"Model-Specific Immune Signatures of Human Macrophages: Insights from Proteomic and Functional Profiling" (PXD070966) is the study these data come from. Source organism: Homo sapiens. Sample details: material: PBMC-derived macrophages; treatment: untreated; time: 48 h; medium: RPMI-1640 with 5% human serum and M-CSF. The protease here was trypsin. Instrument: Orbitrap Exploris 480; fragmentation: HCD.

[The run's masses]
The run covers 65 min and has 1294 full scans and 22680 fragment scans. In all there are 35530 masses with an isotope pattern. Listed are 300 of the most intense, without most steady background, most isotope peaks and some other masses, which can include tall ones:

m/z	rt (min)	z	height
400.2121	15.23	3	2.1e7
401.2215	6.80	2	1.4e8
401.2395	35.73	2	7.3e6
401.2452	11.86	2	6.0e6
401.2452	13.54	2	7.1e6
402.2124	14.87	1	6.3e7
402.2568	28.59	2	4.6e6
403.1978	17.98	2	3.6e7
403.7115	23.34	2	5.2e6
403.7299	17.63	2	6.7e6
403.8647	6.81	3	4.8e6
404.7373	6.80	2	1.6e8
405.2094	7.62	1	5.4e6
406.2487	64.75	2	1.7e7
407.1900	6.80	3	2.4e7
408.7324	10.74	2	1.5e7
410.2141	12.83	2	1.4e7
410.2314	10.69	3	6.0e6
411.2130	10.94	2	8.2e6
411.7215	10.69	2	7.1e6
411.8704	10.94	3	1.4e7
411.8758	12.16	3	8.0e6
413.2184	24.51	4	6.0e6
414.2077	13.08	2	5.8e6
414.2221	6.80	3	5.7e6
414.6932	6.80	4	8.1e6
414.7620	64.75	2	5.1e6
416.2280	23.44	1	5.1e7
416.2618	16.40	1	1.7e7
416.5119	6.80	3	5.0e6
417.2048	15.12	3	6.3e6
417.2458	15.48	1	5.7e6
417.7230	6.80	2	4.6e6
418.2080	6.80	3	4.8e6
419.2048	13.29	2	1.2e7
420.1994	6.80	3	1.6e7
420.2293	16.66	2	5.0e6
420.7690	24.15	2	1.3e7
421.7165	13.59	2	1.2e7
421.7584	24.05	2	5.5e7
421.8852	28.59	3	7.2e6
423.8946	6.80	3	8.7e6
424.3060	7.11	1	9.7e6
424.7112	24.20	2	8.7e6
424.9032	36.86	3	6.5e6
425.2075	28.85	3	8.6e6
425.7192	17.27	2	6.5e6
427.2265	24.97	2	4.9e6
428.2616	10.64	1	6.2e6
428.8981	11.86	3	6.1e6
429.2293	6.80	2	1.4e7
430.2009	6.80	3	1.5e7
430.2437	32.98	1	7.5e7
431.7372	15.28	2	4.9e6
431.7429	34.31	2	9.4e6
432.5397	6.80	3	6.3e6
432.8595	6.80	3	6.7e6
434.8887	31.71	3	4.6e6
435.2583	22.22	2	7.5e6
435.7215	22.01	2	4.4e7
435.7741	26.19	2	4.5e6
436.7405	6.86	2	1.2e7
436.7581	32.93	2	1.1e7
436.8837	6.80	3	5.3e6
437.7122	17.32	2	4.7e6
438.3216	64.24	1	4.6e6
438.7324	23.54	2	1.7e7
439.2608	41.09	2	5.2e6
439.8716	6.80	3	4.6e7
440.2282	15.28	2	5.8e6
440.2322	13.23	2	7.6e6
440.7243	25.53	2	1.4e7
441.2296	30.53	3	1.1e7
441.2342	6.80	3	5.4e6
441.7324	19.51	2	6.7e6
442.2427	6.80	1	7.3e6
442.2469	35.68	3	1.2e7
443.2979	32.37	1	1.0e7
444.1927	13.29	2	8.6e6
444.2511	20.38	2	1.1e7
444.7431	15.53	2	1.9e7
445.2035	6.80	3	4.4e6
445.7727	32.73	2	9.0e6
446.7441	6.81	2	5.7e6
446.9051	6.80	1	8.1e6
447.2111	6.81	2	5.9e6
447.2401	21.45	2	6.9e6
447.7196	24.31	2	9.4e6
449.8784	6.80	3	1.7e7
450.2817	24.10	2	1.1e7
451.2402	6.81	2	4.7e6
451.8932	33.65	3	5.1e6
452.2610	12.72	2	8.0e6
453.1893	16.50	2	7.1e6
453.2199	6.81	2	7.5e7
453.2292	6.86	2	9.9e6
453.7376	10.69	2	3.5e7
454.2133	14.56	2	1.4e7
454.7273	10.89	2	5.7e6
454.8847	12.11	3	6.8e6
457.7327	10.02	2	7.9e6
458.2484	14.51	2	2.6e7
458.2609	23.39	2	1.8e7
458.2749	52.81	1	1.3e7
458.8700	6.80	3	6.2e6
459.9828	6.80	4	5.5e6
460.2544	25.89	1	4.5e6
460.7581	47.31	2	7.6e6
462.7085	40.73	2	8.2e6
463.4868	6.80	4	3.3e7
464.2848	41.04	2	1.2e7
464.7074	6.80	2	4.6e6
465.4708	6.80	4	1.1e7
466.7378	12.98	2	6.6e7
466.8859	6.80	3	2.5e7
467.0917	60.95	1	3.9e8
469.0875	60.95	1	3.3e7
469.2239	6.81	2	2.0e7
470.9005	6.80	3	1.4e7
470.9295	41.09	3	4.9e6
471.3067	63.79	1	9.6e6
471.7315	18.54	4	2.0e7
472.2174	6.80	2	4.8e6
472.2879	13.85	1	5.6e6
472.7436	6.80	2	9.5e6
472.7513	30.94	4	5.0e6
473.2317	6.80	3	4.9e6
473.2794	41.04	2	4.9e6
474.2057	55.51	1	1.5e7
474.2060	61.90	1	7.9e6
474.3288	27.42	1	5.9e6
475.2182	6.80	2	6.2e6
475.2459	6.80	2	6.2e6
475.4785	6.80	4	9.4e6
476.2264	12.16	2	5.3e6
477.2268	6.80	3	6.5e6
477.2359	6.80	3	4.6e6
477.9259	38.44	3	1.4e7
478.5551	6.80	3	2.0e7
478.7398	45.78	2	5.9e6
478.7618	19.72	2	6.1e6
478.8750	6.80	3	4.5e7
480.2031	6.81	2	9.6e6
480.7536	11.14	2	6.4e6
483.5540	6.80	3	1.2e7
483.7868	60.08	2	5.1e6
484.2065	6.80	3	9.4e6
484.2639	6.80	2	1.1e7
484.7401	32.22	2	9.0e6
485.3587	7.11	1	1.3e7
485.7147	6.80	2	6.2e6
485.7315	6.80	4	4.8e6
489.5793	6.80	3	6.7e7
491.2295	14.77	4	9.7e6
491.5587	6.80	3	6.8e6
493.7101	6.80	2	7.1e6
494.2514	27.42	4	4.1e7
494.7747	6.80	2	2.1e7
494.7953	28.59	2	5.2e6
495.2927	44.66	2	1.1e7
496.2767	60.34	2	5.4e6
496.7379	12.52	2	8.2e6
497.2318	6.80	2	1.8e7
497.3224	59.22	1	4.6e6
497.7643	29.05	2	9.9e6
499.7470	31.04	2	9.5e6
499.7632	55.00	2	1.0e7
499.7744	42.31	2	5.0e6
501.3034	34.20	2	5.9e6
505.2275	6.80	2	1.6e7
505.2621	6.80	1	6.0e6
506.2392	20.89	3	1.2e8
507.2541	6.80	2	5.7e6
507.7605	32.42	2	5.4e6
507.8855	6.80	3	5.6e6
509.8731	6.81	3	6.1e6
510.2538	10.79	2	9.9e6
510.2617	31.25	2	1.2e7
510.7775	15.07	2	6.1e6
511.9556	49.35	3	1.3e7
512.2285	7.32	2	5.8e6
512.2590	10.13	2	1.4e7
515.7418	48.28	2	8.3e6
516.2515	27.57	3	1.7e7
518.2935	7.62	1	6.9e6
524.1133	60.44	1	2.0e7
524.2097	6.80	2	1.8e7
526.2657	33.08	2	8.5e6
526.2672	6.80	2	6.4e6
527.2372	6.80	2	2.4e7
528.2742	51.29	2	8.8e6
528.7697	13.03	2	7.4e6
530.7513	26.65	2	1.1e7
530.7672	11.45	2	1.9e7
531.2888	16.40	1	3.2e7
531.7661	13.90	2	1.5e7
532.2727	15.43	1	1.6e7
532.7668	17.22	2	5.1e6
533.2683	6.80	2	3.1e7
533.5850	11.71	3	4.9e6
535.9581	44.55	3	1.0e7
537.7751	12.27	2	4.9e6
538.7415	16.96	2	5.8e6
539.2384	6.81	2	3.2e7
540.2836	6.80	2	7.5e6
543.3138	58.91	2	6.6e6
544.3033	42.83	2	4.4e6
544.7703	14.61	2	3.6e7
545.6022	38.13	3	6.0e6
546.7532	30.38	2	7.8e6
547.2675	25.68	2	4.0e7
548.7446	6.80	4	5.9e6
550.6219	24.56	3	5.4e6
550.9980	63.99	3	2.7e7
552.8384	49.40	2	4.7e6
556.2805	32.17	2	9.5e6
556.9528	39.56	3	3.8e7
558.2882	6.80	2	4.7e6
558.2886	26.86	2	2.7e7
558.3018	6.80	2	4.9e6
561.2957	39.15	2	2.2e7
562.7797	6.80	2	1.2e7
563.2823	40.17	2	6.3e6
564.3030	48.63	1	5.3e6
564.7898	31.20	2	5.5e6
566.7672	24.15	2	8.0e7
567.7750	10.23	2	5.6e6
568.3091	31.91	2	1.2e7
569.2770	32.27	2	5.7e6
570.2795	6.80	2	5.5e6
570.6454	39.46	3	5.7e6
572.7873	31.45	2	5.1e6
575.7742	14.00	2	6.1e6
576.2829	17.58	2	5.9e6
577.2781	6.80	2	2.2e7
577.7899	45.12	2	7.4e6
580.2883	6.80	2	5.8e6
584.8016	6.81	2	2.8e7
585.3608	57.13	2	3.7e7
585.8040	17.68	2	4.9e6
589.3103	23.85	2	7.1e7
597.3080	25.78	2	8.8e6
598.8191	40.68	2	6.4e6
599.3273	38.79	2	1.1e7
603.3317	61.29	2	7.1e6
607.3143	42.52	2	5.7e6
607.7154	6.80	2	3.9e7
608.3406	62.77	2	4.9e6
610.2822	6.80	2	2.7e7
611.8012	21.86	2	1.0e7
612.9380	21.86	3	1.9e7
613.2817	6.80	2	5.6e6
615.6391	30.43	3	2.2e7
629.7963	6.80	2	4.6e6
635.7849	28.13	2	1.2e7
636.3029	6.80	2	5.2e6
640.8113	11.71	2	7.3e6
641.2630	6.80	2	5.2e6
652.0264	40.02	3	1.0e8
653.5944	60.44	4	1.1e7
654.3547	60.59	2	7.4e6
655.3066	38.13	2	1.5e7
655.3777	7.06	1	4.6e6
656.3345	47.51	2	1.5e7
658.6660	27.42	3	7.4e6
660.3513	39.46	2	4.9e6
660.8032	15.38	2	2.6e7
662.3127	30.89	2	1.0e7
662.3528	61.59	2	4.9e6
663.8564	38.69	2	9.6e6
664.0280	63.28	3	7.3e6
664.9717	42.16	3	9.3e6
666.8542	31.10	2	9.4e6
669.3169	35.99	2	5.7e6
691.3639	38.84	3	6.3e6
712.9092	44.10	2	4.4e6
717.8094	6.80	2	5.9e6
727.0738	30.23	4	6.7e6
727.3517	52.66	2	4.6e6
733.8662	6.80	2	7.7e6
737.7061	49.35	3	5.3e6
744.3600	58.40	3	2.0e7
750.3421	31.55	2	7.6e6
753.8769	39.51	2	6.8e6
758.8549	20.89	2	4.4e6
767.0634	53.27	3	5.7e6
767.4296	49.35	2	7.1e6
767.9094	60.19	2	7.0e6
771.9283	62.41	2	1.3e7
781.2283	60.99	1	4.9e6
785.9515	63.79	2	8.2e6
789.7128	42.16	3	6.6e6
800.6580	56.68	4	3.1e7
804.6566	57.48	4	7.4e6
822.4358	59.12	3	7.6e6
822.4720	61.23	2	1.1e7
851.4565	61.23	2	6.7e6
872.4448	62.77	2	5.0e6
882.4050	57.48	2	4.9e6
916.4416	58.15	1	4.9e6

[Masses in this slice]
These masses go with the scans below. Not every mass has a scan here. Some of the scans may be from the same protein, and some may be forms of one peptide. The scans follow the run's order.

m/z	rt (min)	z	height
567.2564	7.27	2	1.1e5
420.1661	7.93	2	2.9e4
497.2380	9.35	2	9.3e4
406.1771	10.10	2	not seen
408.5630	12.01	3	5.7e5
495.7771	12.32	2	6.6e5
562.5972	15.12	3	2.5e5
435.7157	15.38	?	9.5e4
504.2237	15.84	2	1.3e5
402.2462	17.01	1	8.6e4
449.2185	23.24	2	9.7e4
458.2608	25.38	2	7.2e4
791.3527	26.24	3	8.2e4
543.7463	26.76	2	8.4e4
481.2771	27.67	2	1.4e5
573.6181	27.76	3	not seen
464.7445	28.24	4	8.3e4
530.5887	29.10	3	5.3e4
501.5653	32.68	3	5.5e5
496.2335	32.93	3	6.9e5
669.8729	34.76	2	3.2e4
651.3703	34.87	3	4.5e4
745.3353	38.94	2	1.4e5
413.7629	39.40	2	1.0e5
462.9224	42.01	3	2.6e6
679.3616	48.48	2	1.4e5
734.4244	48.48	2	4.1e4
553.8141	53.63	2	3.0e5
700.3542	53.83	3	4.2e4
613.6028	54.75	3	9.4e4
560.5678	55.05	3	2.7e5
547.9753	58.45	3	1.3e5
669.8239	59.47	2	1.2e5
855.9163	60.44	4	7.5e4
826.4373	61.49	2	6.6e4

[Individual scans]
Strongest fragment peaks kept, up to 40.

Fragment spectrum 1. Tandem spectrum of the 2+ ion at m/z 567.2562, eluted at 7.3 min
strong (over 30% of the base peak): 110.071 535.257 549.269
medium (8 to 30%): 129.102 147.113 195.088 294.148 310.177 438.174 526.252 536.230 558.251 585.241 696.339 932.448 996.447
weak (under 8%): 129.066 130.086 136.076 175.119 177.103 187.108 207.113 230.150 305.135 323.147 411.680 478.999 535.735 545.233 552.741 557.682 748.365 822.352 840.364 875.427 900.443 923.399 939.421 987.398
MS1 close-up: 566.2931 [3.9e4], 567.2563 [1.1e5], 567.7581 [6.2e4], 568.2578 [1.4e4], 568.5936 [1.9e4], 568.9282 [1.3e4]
Call: HGQDFPGTM[+15.9949]K
Estimated probability: 0.99
Peak labels: imm(H) 110.071, y1-18 129.102, y1-17 130.086, y1 147.113, b2 195.088, y2-64 230.150, y2 294.148, b3-18 305.135, b3 323.147, b8-18(2+) 411.680, b4 438.174, precursor-64(2+) 535.257, y5 549.269, precursor-18(2+) 558.251, b5 585.241, y6 696.339, b8-18 822.352, b8 840.364, y8-64 875.427, b9-64 923.399, y9-64 932.448, y8 939.421, b9 987.398, y9 996.447

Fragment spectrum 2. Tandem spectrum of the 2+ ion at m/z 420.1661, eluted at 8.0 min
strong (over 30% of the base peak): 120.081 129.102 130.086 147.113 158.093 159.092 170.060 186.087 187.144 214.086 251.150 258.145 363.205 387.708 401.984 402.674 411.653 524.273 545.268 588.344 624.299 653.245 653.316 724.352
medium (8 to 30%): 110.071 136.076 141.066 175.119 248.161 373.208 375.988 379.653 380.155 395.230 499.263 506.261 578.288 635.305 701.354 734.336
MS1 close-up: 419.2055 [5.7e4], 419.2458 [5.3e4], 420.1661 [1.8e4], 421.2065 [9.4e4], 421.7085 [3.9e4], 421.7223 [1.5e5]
Call: unidentified

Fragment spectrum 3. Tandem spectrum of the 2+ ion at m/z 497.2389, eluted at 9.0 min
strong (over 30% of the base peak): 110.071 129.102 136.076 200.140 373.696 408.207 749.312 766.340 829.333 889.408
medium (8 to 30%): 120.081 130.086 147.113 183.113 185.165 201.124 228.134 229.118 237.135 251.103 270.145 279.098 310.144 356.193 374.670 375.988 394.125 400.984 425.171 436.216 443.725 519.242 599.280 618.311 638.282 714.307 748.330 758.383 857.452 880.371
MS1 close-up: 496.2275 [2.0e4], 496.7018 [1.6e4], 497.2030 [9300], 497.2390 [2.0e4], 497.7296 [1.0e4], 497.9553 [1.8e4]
Call: NLQNVDM[+31.9898]K
Estimated probability: 0.90
Peak labels: y1-18 129.102, y1-17 130.086, y1 147.113, a2 200.140, b2 228.134, y2 310.144, b3 356.193, y6-18(2+) 374.670, y3 425.171, y5 638.282, y6-18 748.330, y6-17 749.312, y6 766.340

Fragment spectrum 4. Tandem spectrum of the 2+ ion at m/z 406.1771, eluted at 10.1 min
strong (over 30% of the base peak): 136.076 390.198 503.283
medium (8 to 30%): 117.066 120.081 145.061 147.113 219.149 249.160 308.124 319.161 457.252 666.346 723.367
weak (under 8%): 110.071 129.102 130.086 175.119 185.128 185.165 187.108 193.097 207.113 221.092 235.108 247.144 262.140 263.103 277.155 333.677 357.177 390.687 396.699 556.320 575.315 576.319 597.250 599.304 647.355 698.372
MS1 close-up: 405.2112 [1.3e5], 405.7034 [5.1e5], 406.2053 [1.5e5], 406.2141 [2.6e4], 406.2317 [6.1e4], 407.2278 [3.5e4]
Call: DVYDDGK
Estimated probability: 0.90
Peak labels: y1-18 129.102, y1-17 130.086, imm(Y) 136.076, y1 147.113, a2 187.108, y3 319.161, y5 597.250
Further peaks fit a co-eluting peptide: SGYLAGDK (2+, m/z 405.70): b2 145.061, y2 262.140, b3 308.124, y4 390.198, y5 503.283, y6 666.346, y7 723.367

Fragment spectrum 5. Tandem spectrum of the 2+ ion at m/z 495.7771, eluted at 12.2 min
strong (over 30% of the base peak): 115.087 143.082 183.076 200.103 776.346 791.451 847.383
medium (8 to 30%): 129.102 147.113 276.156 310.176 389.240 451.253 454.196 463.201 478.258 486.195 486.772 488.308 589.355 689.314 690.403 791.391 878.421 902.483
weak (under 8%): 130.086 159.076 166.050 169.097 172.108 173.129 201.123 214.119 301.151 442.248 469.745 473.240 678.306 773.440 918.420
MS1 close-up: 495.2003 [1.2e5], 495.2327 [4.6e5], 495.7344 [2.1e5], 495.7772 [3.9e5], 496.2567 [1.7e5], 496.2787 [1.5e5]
Call: AQTTTVLEK
Estimated probability: 0.99
Peak labels: y1-18 129.102, y1-17 130.086, y1 147.113, a2 172.108, int TV-28 173.129, b2-17 183.076, b2 200.103, int TV 201.123, y2 276.156, b3 301.151, y3 389.240, y8-18(2+) 451.253, precursor-18(2+) 486.772, y4 488.308, y5 589.355, y6 690.403, y7-18 773.440, y7 791.451, y8-17 902.483
Further peaks fit a co-eluting peptide: AAASTDYYK (2+, m/z 495.23): b2 143.082, b3 214.119, y2 310.176, y3 473.240, y5 689.314, y6 776.346, y7 847.383, y8 918.420

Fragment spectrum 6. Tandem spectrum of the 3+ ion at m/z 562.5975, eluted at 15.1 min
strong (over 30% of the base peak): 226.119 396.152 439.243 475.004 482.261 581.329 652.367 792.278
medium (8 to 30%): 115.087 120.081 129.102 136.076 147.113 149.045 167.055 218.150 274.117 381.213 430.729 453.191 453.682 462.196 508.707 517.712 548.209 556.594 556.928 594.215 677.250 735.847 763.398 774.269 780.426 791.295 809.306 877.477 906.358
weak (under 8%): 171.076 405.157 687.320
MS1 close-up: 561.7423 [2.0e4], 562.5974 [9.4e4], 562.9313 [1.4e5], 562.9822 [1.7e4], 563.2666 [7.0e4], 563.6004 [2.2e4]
Call: QSPHDEDPQAVTYAK
Estimated probability: 0.99
Peak labels: y1-18 129.102, imm(Y) 136.076, y1 147.113, y2 218.150, int PQ 226.119, b5-18(2+) 274.117, y3 381.213, b7-18(2+) 396.152, b7(2+) 405.157, y8-17(2+) 430.729, y8(2+) 439.243, b8(2+) 453.682, y4 482.261, b9-18(2+) 508.707, b9(2+) 517.712, b5-17 548.209, precursor-18(3+) 556.594, precursor-18(3+)+i 556.928, y5 581.329, int PHDED 594.215, y6 652.367, b6-17 677.250, y12(2+) 687.320, y13(2+) 735.847, y7-17 763.398, y7 780.426, b7-18 791.295, b7-17 792.278, b7 809.306, y8 877.477, b8 906.358

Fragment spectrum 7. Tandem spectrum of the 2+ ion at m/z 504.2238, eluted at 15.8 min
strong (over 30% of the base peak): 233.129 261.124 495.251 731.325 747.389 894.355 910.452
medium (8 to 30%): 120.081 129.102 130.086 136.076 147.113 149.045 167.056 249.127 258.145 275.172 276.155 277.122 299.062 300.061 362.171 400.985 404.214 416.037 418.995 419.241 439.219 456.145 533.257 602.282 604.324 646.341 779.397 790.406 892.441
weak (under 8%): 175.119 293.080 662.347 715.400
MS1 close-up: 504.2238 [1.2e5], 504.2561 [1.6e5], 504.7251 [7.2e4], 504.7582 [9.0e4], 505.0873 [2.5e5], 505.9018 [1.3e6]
Call: IM[+31.9898]EYYEK
Estimated probability: 0.90
Peak labels: y1-18 129.102, y1-17 130.086, imm(Y) 136.076, y1 147.113, a2 249.127, y2-18 258.145, y2 276.155, b2 277.122, y3 439.219, int M[+31.9898]EY 456.145, y4 602.282, y5 731.325, y6 894.355

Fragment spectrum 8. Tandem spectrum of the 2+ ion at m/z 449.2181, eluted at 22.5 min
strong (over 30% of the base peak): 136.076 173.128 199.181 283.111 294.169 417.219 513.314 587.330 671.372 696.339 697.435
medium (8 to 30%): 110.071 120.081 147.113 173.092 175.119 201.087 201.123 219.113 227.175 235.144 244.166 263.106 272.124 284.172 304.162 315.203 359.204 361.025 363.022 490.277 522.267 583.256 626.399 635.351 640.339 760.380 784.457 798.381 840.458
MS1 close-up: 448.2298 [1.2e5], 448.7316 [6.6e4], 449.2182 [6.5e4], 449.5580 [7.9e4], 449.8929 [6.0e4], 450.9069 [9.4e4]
Call: M[+15.9949]YPPAFR
Estimated probability: 0.98
Peak labels: imm(F) 120.081, imm(Y) 136.076, y1 175.119, a2 283.111, y5(2+) 294.169, precursor-64(2+) 417.219, y4 490.277, y5 587.330

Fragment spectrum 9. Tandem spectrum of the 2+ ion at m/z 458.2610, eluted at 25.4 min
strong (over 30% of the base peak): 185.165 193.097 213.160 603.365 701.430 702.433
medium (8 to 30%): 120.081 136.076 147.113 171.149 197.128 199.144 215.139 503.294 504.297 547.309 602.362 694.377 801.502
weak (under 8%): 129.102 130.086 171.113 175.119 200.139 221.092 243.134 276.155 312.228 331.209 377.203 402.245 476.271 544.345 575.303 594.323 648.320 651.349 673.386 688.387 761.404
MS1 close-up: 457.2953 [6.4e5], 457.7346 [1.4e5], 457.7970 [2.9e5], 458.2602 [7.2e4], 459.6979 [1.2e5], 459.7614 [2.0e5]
Call: ELEGLQVK
Estimated probability: 0.75
Alternatives: something unlisted [0.25]
Peak labels: y1-18 129.102, y1-17 130.086, y1 147.113, a2 215.139, b2 243.134, y5 544.345, y6 673.386
Further peaks fit a co-eluting peptide: GYFAVTEK (2+, m/z 457.74): b2 221.092, y2 276.155, y3 377.203, y4 476.271, y5 547.309, y6 694.377

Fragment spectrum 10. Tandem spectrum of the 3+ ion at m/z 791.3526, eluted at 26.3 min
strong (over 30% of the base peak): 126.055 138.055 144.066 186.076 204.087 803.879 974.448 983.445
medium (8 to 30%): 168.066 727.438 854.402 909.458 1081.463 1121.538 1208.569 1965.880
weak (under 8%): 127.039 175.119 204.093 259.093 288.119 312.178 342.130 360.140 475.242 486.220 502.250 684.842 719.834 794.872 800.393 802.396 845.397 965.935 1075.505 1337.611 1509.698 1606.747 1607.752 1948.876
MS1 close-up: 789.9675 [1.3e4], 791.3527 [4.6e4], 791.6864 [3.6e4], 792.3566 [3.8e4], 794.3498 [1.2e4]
Call: EETPATESPDTGLYYHR plus O-linked sugar of composition HexNAc2 (+406.159 Da), site not determined
Estimated probability: 0.90
Peak labels: HexNAc fragment 138.055, HexNAc fragment 144.066, HexNAc-2H2O 168.066, y1 175.119, HexNAc-H2O 186.076, HexNAc 204.087, b2 259.093, y2 312.178, b3-18 342.130, b3 360.140, y3 475.242, int PATES 486.220, y12(2+) 719.834, y14-18(2+) 794.872, y14(2+) 803.879, y15-18(2+) 845.397, y15(2+) 854.402, y7 909.458, Y0(2+) 983.445, y9 1121.538, y10 1208.569, y11 1337.611, y13 1509.698, y14 1606.747, y14+i 1607.752, Y0 1965.880

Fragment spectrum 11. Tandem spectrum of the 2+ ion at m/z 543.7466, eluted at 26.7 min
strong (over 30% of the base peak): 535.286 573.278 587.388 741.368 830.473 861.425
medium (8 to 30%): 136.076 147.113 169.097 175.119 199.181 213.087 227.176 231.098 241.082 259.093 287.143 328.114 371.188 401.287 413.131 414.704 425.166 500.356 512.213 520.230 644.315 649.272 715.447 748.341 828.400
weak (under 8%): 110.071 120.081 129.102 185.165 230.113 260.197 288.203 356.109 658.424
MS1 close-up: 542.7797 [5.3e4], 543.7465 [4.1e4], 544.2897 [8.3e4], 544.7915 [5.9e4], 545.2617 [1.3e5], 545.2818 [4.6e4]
Call: EESPAPWDR
Estimated probability: 0.99
Peak labels: y1 175.119, a2 231.098, b2-18 241.082, b2 259.093, y4(2+) 287.143, b3-18 328.114, y6(2+) 371.188, y7(2+) 414.704, b4-18 425.166, y4 573.278, y5 644.315, y6 741.368, y7 828.400

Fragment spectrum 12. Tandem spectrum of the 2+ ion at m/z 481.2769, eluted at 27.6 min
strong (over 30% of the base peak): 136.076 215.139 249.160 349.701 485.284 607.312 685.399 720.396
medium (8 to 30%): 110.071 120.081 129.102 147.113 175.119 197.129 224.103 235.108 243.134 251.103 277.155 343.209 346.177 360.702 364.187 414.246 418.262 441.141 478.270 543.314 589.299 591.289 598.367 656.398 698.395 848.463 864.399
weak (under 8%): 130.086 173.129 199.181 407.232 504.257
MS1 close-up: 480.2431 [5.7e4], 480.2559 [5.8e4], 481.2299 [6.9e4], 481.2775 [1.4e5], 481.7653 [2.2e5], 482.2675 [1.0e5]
Call: LYSIAAPAR
Estimated probability: 0.99
Peak labels: imm(Y) 136.076, y1 175.119, a2 249.160, int YS 251.103, b2 277.155, y3 343.209, b3-18 346.177, b3 364.187, y4 414.246, y5 485.284, y6 598.367, y7 685.399, y8 848.463
Further peaks fit a co-eluting peptide: EIIEAM[+15.9949]LK (2+, m/z 481.77): y1 147.113, b2 243.134, y3 407.232, y4 478.270, y5 607.312, y6 720.396

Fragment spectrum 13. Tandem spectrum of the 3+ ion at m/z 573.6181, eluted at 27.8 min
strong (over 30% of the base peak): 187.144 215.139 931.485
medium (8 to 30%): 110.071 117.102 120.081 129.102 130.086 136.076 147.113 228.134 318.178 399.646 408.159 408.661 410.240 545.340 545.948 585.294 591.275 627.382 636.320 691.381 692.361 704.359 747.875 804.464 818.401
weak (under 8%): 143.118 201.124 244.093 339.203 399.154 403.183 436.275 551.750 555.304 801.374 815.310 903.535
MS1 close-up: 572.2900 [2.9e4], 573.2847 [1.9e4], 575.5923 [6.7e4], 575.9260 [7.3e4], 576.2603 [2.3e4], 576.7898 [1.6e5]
Call: no confident match

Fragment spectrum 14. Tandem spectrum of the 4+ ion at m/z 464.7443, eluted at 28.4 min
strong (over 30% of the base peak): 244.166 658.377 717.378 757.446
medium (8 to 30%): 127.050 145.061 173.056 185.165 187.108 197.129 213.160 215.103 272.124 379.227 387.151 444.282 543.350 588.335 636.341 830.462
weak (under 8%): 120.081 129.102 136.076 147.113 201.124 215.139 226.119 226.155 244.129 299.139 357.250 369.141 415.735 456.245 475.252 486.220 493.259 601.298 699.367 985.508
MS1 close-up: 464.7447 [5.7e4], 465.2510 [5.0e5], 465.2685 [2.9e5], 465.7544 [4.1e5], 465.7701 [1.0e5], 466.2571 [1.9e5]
Call: ELNDIASKPSQEHIFK
Estimated probability: 0.60
Alternatives: something unlisted [0.40]
Peak labels: imm(F) 120.081, y1-18 129.102, y1 147.113, a2 215.139, y8(2+) 493.259, y11(2+) 636.341, y8 985.508

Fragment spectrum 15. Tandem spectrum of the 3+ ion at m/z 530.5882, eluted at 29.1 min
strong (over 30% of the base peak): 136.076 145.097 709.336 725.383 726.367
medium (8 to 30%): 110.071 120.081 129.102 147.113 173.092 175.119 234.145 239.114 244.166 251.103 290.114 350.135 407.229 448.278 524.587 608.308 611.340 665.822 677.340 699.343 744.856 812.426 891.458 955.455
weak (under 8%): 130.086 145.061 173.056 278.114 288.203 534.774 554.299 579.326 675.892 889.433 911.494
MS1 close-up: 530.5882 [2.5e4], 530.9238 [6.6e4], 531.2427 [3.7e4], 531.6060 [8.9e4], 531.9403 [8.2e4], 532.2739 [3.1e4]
Call: unknown

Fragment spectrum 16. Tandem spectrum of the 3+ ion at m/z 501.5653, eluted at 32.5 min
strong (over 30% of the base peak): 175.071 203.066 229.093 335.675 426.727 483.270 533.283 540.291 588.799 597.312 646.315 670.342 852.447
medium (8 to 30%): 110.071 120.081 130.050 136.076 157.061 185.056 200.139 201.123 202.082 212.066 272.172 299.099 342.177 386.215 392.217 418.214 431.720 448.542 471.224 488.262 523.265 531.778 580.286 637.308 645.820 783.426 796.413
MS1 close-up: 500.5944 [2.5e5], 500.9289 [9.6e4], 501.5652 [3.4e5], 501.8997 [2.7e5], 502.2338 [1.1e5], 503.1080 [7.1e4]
Call: not identified

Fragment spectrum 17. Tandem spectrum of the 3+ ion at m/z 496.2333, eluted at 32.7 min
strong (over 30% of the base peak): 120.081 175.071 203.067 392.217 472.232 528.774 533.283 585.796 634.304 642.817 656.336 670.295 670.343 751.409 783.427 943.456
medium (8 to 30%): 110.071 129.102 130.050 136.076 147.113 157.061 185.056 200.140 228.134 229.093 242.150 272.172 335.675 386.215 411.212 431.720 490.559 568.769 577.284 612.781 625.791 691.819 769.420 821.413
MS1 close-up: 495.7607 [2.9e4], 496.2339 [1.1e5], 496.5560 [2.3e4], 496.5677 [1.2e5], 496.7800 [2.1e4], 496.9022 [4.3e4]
Call: DSNNLC[+57.0215]LHFNPR
Estimated probability: 0.99
Peak labels: imm(H) 110.071, imm(F) 120.081, a2 175.071, b2-18 185.056, int NL-28 200.140, b2 203.067, int NL 228.134, int NN 229.093, y2 272.172, y5(2+) 335.675, y3 386.215, y6(2+) 392.217, y7(2+) 472.232, precursor-17(3+) 490.559, y8(2+) 528.774, y4 533.283, y9-17(2+) 577.284, y9(2+) 585.796, y10-17(2+) 634.304, y10(2+) 642.817, y5 670.343, y6 783.427, y7 943.456

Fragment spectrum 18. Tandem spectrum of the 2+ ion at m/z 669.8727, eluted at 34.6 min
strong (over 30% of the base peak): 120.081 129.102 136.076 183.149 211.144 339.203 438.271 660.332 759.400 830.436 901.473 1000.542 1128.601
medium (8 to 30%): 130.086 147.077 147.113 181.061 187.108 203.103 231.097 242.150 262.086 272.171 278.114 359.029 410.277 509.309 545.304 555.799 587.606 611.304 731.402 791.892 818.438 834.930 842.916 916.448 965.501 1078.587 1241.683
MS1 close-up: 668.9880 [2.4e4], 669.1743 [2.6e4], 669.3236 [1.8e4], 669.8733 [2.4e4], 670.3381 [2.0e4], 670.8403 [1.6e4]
Call: PLQVAAVDSSVPR
Estimated probability: 0.99
Peak labels: a2 183.149, int SV 187.108, b2 211.144, int LQ 242.150, y2 272.171, b3 339.203, a4 410.277, b4 438.271, b5 509.309, y5 545.304, y11-18(2+) 555.799, y6 660.332, y7 759.400, y8 830.436, y9 901.473, y10 1000.542, y11 1128.601, y12 1241.683

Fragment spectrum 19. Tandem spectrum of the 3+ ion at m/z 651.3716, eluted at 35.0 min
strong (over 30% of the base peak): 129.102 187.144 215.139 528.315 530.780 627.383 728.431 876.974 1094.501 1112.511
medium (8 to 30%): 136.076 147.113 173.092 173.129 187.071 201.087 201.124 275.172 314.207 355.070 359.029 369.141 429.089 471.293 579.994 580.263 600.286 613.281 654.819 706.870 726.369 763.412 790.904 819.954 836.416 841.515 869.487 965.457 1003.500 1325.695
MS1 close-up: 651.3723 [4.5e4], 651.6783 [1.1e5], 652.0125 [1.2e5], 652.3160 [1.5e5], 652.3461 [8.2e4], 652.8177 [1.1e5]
Call: TLVLLM[+15.9949]GK[+57.0215]EGVHGGLINK
Estimated probability: 0.25
Alternatives: TLVLLM[+15.9949]GKEGVH[+57.0215]GGLINK [0.05]; something unlisted [0.70]
Peak labels, taking the likeliest candidate: y1-18 129.102, y1 147.113, a2 187.144, b2 215.139, b3 314.207, y16(3+) 579.994, y13(2+) 706.870, y14(2+) 763.412, y15(2+) 819.954, y16(2+) 869.487

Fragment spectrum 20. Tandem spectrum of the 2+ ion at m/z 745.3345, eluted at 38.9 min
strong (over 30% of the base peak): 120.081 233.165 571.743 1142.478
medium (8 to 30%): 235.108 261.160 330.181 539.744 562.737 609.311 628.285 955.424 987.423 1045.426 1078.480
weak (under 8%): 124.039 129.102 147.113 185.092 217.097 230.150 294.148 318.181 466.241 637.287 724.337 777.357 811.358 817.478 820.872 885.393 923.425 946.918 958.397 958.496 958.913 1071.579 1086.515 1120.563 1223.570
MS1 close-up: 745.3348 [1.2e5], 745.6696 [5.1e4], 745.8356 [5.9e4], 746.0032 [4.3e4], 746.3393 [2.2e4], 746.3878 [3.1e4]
Call: FSIPSM[+15.9949]TEDYAGR
Estimated probability: 0.99
Peak labels: imm(F) 120.081, int PS 185.092, b2-18 217.097, b2 235.108, b3-18 330.181, y4 466.241, y10-64(2+) 539.744, y10-18(2+) 562.737, y10(2+) 571.743, y11(2+) 628.285, y7 811.358, y8 958.397, y9 1045.426, y10-64 1078.480, y10 1142.478

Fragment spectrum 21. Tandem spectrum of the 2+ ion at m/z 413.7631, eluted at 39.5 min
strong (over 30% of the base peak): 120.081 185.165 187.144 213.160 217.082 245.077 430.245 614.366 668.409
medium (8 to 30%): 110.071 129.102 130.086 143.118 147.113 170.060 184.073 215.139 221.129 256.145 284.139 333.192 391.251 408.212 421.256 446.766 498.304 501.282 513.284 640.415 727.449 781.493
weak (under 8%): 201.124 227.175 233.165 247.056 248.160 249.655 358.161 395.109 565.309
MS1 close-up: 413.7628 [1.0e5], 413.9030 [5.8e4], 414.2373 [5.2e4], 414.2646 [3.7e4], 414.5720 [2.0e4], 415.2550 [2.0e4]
Call: VILAPWK
Estimated probability: 0.99
Peak labels: y1-18 129.102, y1-17 130.086, y1 147.113, a2 185.165, b2 213.160, int IL 227.175, int PW-28 256.145, int PW 284.139, y2 333.192, y3 430.245, y4 501.282, y5 614.366, y6 727.449

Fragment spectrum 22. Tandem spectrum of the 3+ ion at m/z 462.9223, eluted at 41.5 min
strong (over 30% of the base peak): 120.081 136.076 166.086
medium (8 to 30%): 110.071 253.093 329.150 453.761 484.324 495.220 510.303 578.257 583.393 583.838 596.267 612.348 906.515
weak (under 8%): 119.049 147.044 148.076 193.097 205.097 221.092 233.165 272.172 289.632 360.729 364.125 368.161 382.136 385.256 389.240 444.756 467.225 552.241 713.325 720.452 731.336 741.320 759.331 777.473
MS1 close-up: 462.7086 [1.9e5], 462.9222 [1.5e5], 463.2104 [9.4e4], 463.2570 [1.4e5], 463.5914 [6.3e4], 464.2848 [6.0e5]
Call: YGFIEGHVVIPR
Estimated probability: 0.99
Peak labels: imm(H) 110.071, imm(F) 120.081, imm(Y) 136.076, a2 193.097, int GF 205.097, b2 221.092, y2 272.172, y6(2+) 360.729, b3 368.161, y3 385.256, y7(2+) 389.240, y8-18(2+) 444.756, y8(2+) 453.761, y4 484.324, y9(2+) 510.303, y5 583.393, y10(2+) 583.838, y11(2+) 612.348, y6 720.452, y7 777.473, y8 906.515
Further peaks fit a co-eluting peptide: HDELTYF (2+, m/z 462.71): y1 166.086, b2 253.093, y2 329.150, b3 382.136, b4 495.220, b5 596.267, b6 759.331

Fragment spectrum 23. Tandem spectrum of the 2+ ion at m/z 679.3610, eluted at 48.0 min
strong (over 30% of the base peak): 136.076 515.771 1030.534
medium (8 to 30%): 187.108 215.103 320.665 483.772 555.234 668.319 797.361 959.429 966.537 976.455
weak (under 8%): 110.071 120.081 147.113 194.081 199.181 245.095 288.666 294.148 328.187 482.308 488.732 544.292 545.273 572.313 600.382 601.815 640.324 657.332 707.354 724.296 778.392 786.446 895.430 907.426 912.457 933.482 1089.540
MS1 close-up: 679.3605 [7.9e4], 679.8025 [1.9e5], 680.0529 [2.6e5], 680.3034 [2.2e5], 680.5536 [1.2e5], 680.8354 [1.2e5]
Call: DVIPM[+15.9949]ADAAGIIR
Estimated probability: 0.90
Peak labels: a2 187.108, b2 215.103, int PM[+15.9949] 245.095, b3 328.187, y10-64(2+) 483.772, y10(2+) 515.771, y11(2+) 572.313, y6 600.382, y8 786.446, y9 933.482, y10-64 966.537, y10 1030.534

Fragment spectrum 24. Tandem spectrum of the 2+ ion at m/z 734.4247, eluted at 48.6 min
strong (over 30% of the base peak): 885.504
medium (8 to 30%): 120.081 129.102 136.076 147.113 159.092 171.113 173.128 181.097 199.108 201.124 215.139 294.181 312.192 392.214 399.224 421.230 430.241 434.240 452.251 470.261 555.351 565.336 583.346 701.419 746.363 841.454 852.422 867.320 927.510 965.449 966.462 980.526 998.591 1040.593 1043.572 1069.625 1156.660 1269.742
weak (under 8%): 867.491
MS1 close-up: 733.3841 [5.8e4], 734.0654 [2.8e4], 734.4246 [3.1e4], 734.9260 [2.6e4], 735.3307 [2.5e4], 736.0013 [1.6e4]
Call: PTLSALPSPLVTSGK
Estimated probability: 0.99
Peak labels: y1-18 129.102, y1 147.113, a2 171.113, int LS-28 173.128, b2-18 181.097, b2 199.108, int LS 201.124, int TL 215.139, b3-18 294.181, b3 312.192, y4 392.214, b4 399.224, b5-18 452.251, b5 470.261, a6 555.351, b6-18 565.336, b6 583.346, y7 701.419, y9-18 867.491, y9 885.504, y10 998.591, y11 1069.625, y12 1156.660, y13 1269.742

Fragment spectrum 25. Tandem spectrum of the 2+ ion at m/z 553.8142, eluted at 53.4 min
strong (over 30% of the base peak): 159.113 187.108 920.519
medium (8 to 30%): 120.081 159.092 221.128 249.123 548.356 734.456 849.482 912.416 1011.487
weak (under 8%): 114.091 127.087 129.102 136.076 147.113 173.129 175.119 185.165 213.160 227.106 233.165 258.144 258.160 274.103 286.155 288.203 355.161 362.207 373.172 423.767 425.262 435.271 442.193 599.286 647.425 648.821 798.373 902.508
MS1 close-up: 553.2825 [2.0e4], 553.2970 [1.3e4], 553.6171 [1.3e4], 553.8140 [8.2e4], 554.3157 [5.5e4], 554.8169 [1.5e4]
Call: SVADSVLFLR
Estimated probability: 0.99
Peak labels: imm(F) 120.081, a2 159.113, y1 175.119, int VL-28 185.165, b2 187.108, int VL 213.160, b3 258.144, int ADS 274.103, y2 288.203, b4-18 355.161, b4 373.172, y3 435.271, b5-18 442.193, y4 548.356, y5 647.425, y6 734.456, y7 849.482, y8-18 902.508, y8 920.519
Further peaks fit a co-eluting peptide: TFLVWVNEEDHLR (3+, m/z 553.28): b2 249.123, b3 362.207, y3 425.262, y6 798.373, y7 912.416, y8 1011.487

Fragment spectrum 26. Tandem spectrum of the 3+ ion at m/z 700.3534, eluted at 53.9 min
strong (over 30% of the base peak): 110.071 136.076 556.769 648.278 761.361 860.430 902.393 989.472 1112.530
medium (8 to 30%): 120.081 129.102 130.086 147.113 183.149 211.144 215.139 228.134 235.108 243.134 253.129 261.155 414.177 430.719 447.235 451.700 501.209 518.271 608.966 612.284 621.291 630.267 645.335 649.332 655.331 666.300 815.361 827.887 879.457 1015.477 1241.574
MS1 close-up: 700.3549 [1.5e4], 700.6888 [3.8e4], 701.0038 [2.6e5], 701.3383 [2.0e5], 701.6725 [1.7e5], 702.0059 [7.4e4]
Call: LNLEAINYM[+15.9949]AADGDFK[+57.0215]IK
Estimated probability: 0.35
Alternatives: something unlisted [0.65]
Peak labels: imm(F) 120.081, y1-18 129.102, y1-17 130.086, imm(Y) 136.076, y1 147.113, b2 228.134, y7 879.457

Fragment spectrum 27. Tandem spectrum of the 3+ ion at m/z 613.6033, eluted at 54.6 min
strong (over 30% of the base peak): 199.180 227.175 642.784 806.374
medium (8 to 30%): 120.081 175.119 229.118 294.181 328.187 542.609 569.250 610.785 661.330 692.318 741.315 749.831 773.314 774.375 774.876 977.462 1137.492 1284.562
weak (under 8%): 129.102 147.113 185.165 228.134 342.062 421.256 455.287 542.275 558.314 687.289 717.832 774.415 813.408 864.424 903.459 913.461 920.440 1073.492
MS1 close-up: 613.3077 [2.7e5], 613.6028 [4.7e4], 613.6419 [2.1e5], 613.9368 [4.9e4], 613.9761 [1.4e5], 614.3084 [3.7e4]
Call: LNLEAINYM[+15.9949]AADGDFK and a calcium ion in place of two protons (+37.947 Da), position not fixed by the fragments
Estimated probability: 0.40
Alternatives: something unlisted [0.60]
Peak labels: imm(F) 120.081, y1-18 129.102, y1 147.113, b2 228.134, y2 294.181, b7 806.374

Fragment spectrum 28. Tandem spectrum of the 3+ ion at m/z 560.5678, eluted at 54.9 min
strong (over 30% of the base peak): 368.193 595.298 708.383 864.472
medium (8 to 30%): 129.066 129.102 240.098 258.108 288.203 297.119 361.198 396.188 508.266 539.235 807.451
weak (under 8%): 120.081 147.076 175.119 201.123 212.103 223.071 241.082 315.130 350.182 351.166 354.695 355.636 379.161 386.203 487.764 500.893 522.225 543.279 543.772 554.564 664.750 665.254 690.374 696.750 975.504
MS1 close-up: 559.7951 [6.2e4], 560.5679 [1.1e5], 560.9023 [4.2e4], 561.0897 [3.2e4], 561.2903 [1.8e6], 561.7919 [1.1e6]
Call: no confident match

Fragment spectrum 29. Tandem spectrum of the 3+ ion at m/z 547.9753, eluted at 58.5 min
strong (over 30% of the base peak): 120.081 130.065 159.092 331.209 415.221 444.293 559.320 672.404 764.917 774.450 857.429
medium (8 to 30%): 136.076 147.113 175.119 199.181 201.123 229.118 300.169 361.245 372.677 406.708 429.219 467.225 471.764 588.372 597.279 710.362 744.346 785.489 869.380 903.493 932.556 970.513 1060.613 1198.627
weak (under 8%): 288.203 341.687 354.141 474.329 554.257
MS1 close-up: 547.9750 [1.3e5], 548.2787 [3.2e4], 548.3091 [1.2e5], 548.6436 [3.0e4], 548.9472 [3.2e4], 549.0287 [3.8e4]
Call: LPAHYQFLLDLGVR
Estimated probability: 0.99
Peak labels: imm(F) 120.081, imm(Y) 136.076, y1 175.119, int LD-28 201.123, int LD 229.118, y3 331.209, b7(2+) 429.219, y4 444.293, y5 559.320, int PAHYQ 597.279, y6 672.404, b6 710.362, int PAHYQF 744.346, y13(2+) 764.917, y7 785.489, b7 857.429, y8 932.556, b8 970.513, y9 1060.613, b10 1198.627
Further peaks fit a co-eluting peptide: TDHLSWEWNLTIK (3+, m/z 548.28): y1 147.113, b3 354.141, y3 361.245, b4 467.225, y4 474.329, b5 554.257, y5 588.372, y6 774.450, b7 869.380, y7 903.493

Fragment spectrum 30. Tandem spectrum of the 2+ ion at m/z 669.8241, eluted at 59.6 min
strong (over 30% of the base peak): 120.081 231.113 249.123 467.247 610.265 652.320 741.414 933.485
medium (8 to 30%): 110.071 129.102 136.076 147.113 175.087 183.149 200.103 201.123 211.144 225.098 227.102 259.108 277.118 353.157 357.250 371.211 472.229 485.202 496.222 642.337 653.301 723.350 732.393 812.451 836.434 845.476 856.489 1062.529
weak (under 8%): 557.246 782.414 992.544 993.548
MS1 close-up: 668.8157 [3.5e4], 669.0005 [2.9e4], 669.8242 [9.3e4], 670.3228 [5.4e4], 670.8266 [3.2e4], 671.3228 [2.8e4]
Call: EFEPLLNWM[+31.9898]K
Estimated probability: 0.85
Alternatives: EFEPLLNW[+31.9898]MK [0.05]
Peak labels, taking the likeliest candidate: imm(F) 120.081, y1-18 129.102, y1 147.113, int PL-28 183.149, int PL 211.144, int EP 227.102, a2 249.123, b2-18 259.108, b2 277.118, y7(2+) 467.247, b4-18 485.202, y3 496.222, y4 610.265, y5 723.350, y6 836.434, y7 933.485, y8 1062.529

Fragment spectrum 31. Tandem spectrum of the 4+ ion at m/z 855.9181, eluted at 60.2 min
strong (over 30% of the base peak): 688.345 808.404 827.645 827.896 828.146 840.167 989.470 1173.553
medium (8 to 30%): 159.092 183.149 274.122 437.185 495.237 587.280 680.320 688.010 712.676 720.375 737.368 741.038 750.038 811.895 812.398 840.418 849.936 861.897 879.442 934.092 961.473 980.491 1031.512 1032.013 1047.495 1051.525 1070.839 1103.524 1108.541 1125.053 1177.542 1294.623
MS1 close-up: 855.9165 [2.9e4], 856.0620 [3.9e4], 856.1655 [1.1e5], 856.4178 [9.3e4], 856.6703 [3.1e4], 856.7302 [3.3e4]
Call: IPAGAVLEM[+15.9949]AVGALHHDPEHWPSPETFNPER
Estimated probability: 0.60
Alternatives: something unlisted [0.40]
Peak labels: imm(W) 159.092, a2 183.149, y8(2+) 495.237, y10(2+) 587.280, y11(2+) 680.320, b20(3+) 688.010, b20(3+)+i 688.345, b21(3+) 750.038, y30(4+) 827.645, y30(4+)+i 827.896, y30(4+)+2i 828.146, b17(2+) 849.936, y14(2+) 861.897, y8 989.470, b20(2+) 1031.512, b20(2+)+i 1032.013, y29(3+) 1070.839, y10 1173.553

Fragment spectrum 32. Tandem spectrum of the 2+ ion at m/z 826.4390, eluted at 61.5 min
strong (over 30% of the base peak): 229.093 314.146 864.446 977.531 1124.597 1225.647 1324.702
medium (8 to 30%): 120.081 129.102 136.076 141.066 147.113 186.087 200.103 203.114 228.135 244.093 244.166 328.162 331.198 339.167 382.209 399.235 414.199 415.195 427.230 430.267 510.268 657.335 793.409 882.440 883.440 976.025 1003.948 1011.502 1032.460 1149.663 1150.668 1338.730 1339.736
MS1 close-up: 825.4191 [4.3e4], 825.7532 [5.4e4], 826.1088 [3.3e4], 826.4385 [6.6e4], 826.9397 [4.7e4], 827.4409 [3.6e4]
Call: GGAQITFLATFDVSPK
Estimated probability: 0.99
Peak labels: imm(F) 120.081, y1-18 129.102, y1 147.113, b3 186.087, int AQ 200.103, y2 244.166, b4 314.146, y3 331.198, a5 399.235, b5 427.230, y4 430.267, b6-18 510.268, b7-18 657.335, y7 793.409, y8 864.446, y9 977.531, y10 1124.597, y11 1225.647, y12 1338.730, y12+i 1339.736

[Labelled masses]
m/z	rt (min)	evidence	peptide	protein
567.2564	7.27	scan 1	HGQDFPGTM[+15.9949]K	VAV1
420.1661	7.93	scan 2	unassigned	-
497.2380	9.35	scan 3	NLQNVDM[+31.9898]K	CD44
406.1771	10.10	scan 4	DVYDDGK	RPS6KA1 (or a close relative)
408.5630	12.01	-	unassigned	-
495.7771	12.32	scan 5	AQTTTVLEK	ITGAX
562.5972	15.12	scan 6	QSPHDEDPQAVTYAK	LILRB4
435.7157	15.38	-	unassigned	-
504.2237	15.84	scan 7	IM[+31.9898]EYYEK	ATP6V1E1 (or a close relative)
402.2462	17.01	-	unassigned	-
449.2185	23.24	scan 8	M[+15.9949]YPPAFR	TBXAS1
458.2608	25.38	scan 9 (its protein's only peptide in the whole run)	ELEGLQVK (uncertain)	TXLNA, if the peptide is right (rests on one peptide)
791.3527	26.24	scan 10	EETPATESPDTGLYYHR, carrying O-linked sugar of composition HexNAc2 (+406.159 Da) at an undetermined site	NUCB1
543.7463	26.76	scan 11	EESPAPWDR	LILRB4
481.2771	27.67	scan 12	LYSIAAPAR	ABHD12
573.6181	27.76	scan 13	unassigned	-
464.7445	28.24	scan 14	ELNDIASKPSQEHIFK (uncertain)	ITGAX, if the peptide is right
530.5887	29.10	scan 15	unassigned	-
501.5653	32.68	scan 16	unassigned	-
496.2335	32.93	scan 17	DSNNLC[+57.0215]LHFNPR	LGALS1
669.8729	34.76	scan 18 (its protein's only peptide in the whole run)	PLQVAAVDSSVPR	MYD88 (rests on one peptide)
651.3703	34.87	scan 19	TLVLLM[+15.9949]GK[+57.0215]EGVHGGLINK (only a guess)	PFN1, if the peptide is right
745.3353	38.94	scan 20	FSIPSM[+15.9949]TEDYAGR	LILRB4
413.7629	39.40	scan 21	VILAPWK	PECAM1
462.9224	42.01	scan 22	YGFIEGHVVIPR	CD44
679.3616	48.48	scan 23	DVIPM[+15.9949]ADAAGIIR	ITGAX
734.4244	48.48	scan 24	PTLSALPSPLVTSGK	LILRB4
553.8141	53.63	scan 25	SVADSVLFLR	TBXAS1
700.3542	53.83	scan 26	LNLEAINYM[+15.9949]AADGDFK[+57.0215]IK (only a guess)	LGALS1, if the peptide is right
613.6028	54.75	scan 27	LNLEAINYM[+15.9949]AADGDFK, carrying a calcium ion in place of two protons (+37.947 Da) at an undetermined site (only a guess)	LGALS1, if the peptide is right
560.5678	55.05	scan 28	unassigned	-
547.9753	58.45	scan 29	LPAHYQFLLDLGVR	DUSP23
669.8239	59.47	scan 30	EFEPLLNWM[+31.9898]K (site uncertain)	HSP90B1
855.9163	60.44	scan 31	IPAGAVLEM[+15.9949]AVGALHHDPEHWPSPETFNPER (uncertain)	TBXAS1, if the peptide is right
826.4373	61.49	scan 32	GGAQITFLATFDVSPK	ITGAX

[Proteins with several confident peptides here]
- Scans 3 and 22: 2 peptides of CD44 antigen (CD44, P16070). These scans cover residues 79-90 and 732-739 of its 742 residues.
- Scans 5, 23 and 32: 3 peptides of Integrin alpha-X (ITGAX, P20702). These scans cover residues 271-283, 872-887 and 1091-1099 of its 1163 residues. Scan 14 may belong here too.
- Scans 6, 11, 20 and 24: 4 peptides of Leukocyte immunoglobulin-like receptor subfamily B member 4 (LILRB4, Q8NHJ6). These scans cover residues 63-71, 83-95, 124-138 and 348-362 of its 448 residues.
- Scans 8 and 25: 2 peptides of Thromboxane-A synthase (TBXAS1, P24557). These scans cover residues 119-128 and 403-409 of its 533 residues. Scan 31 may belong here too.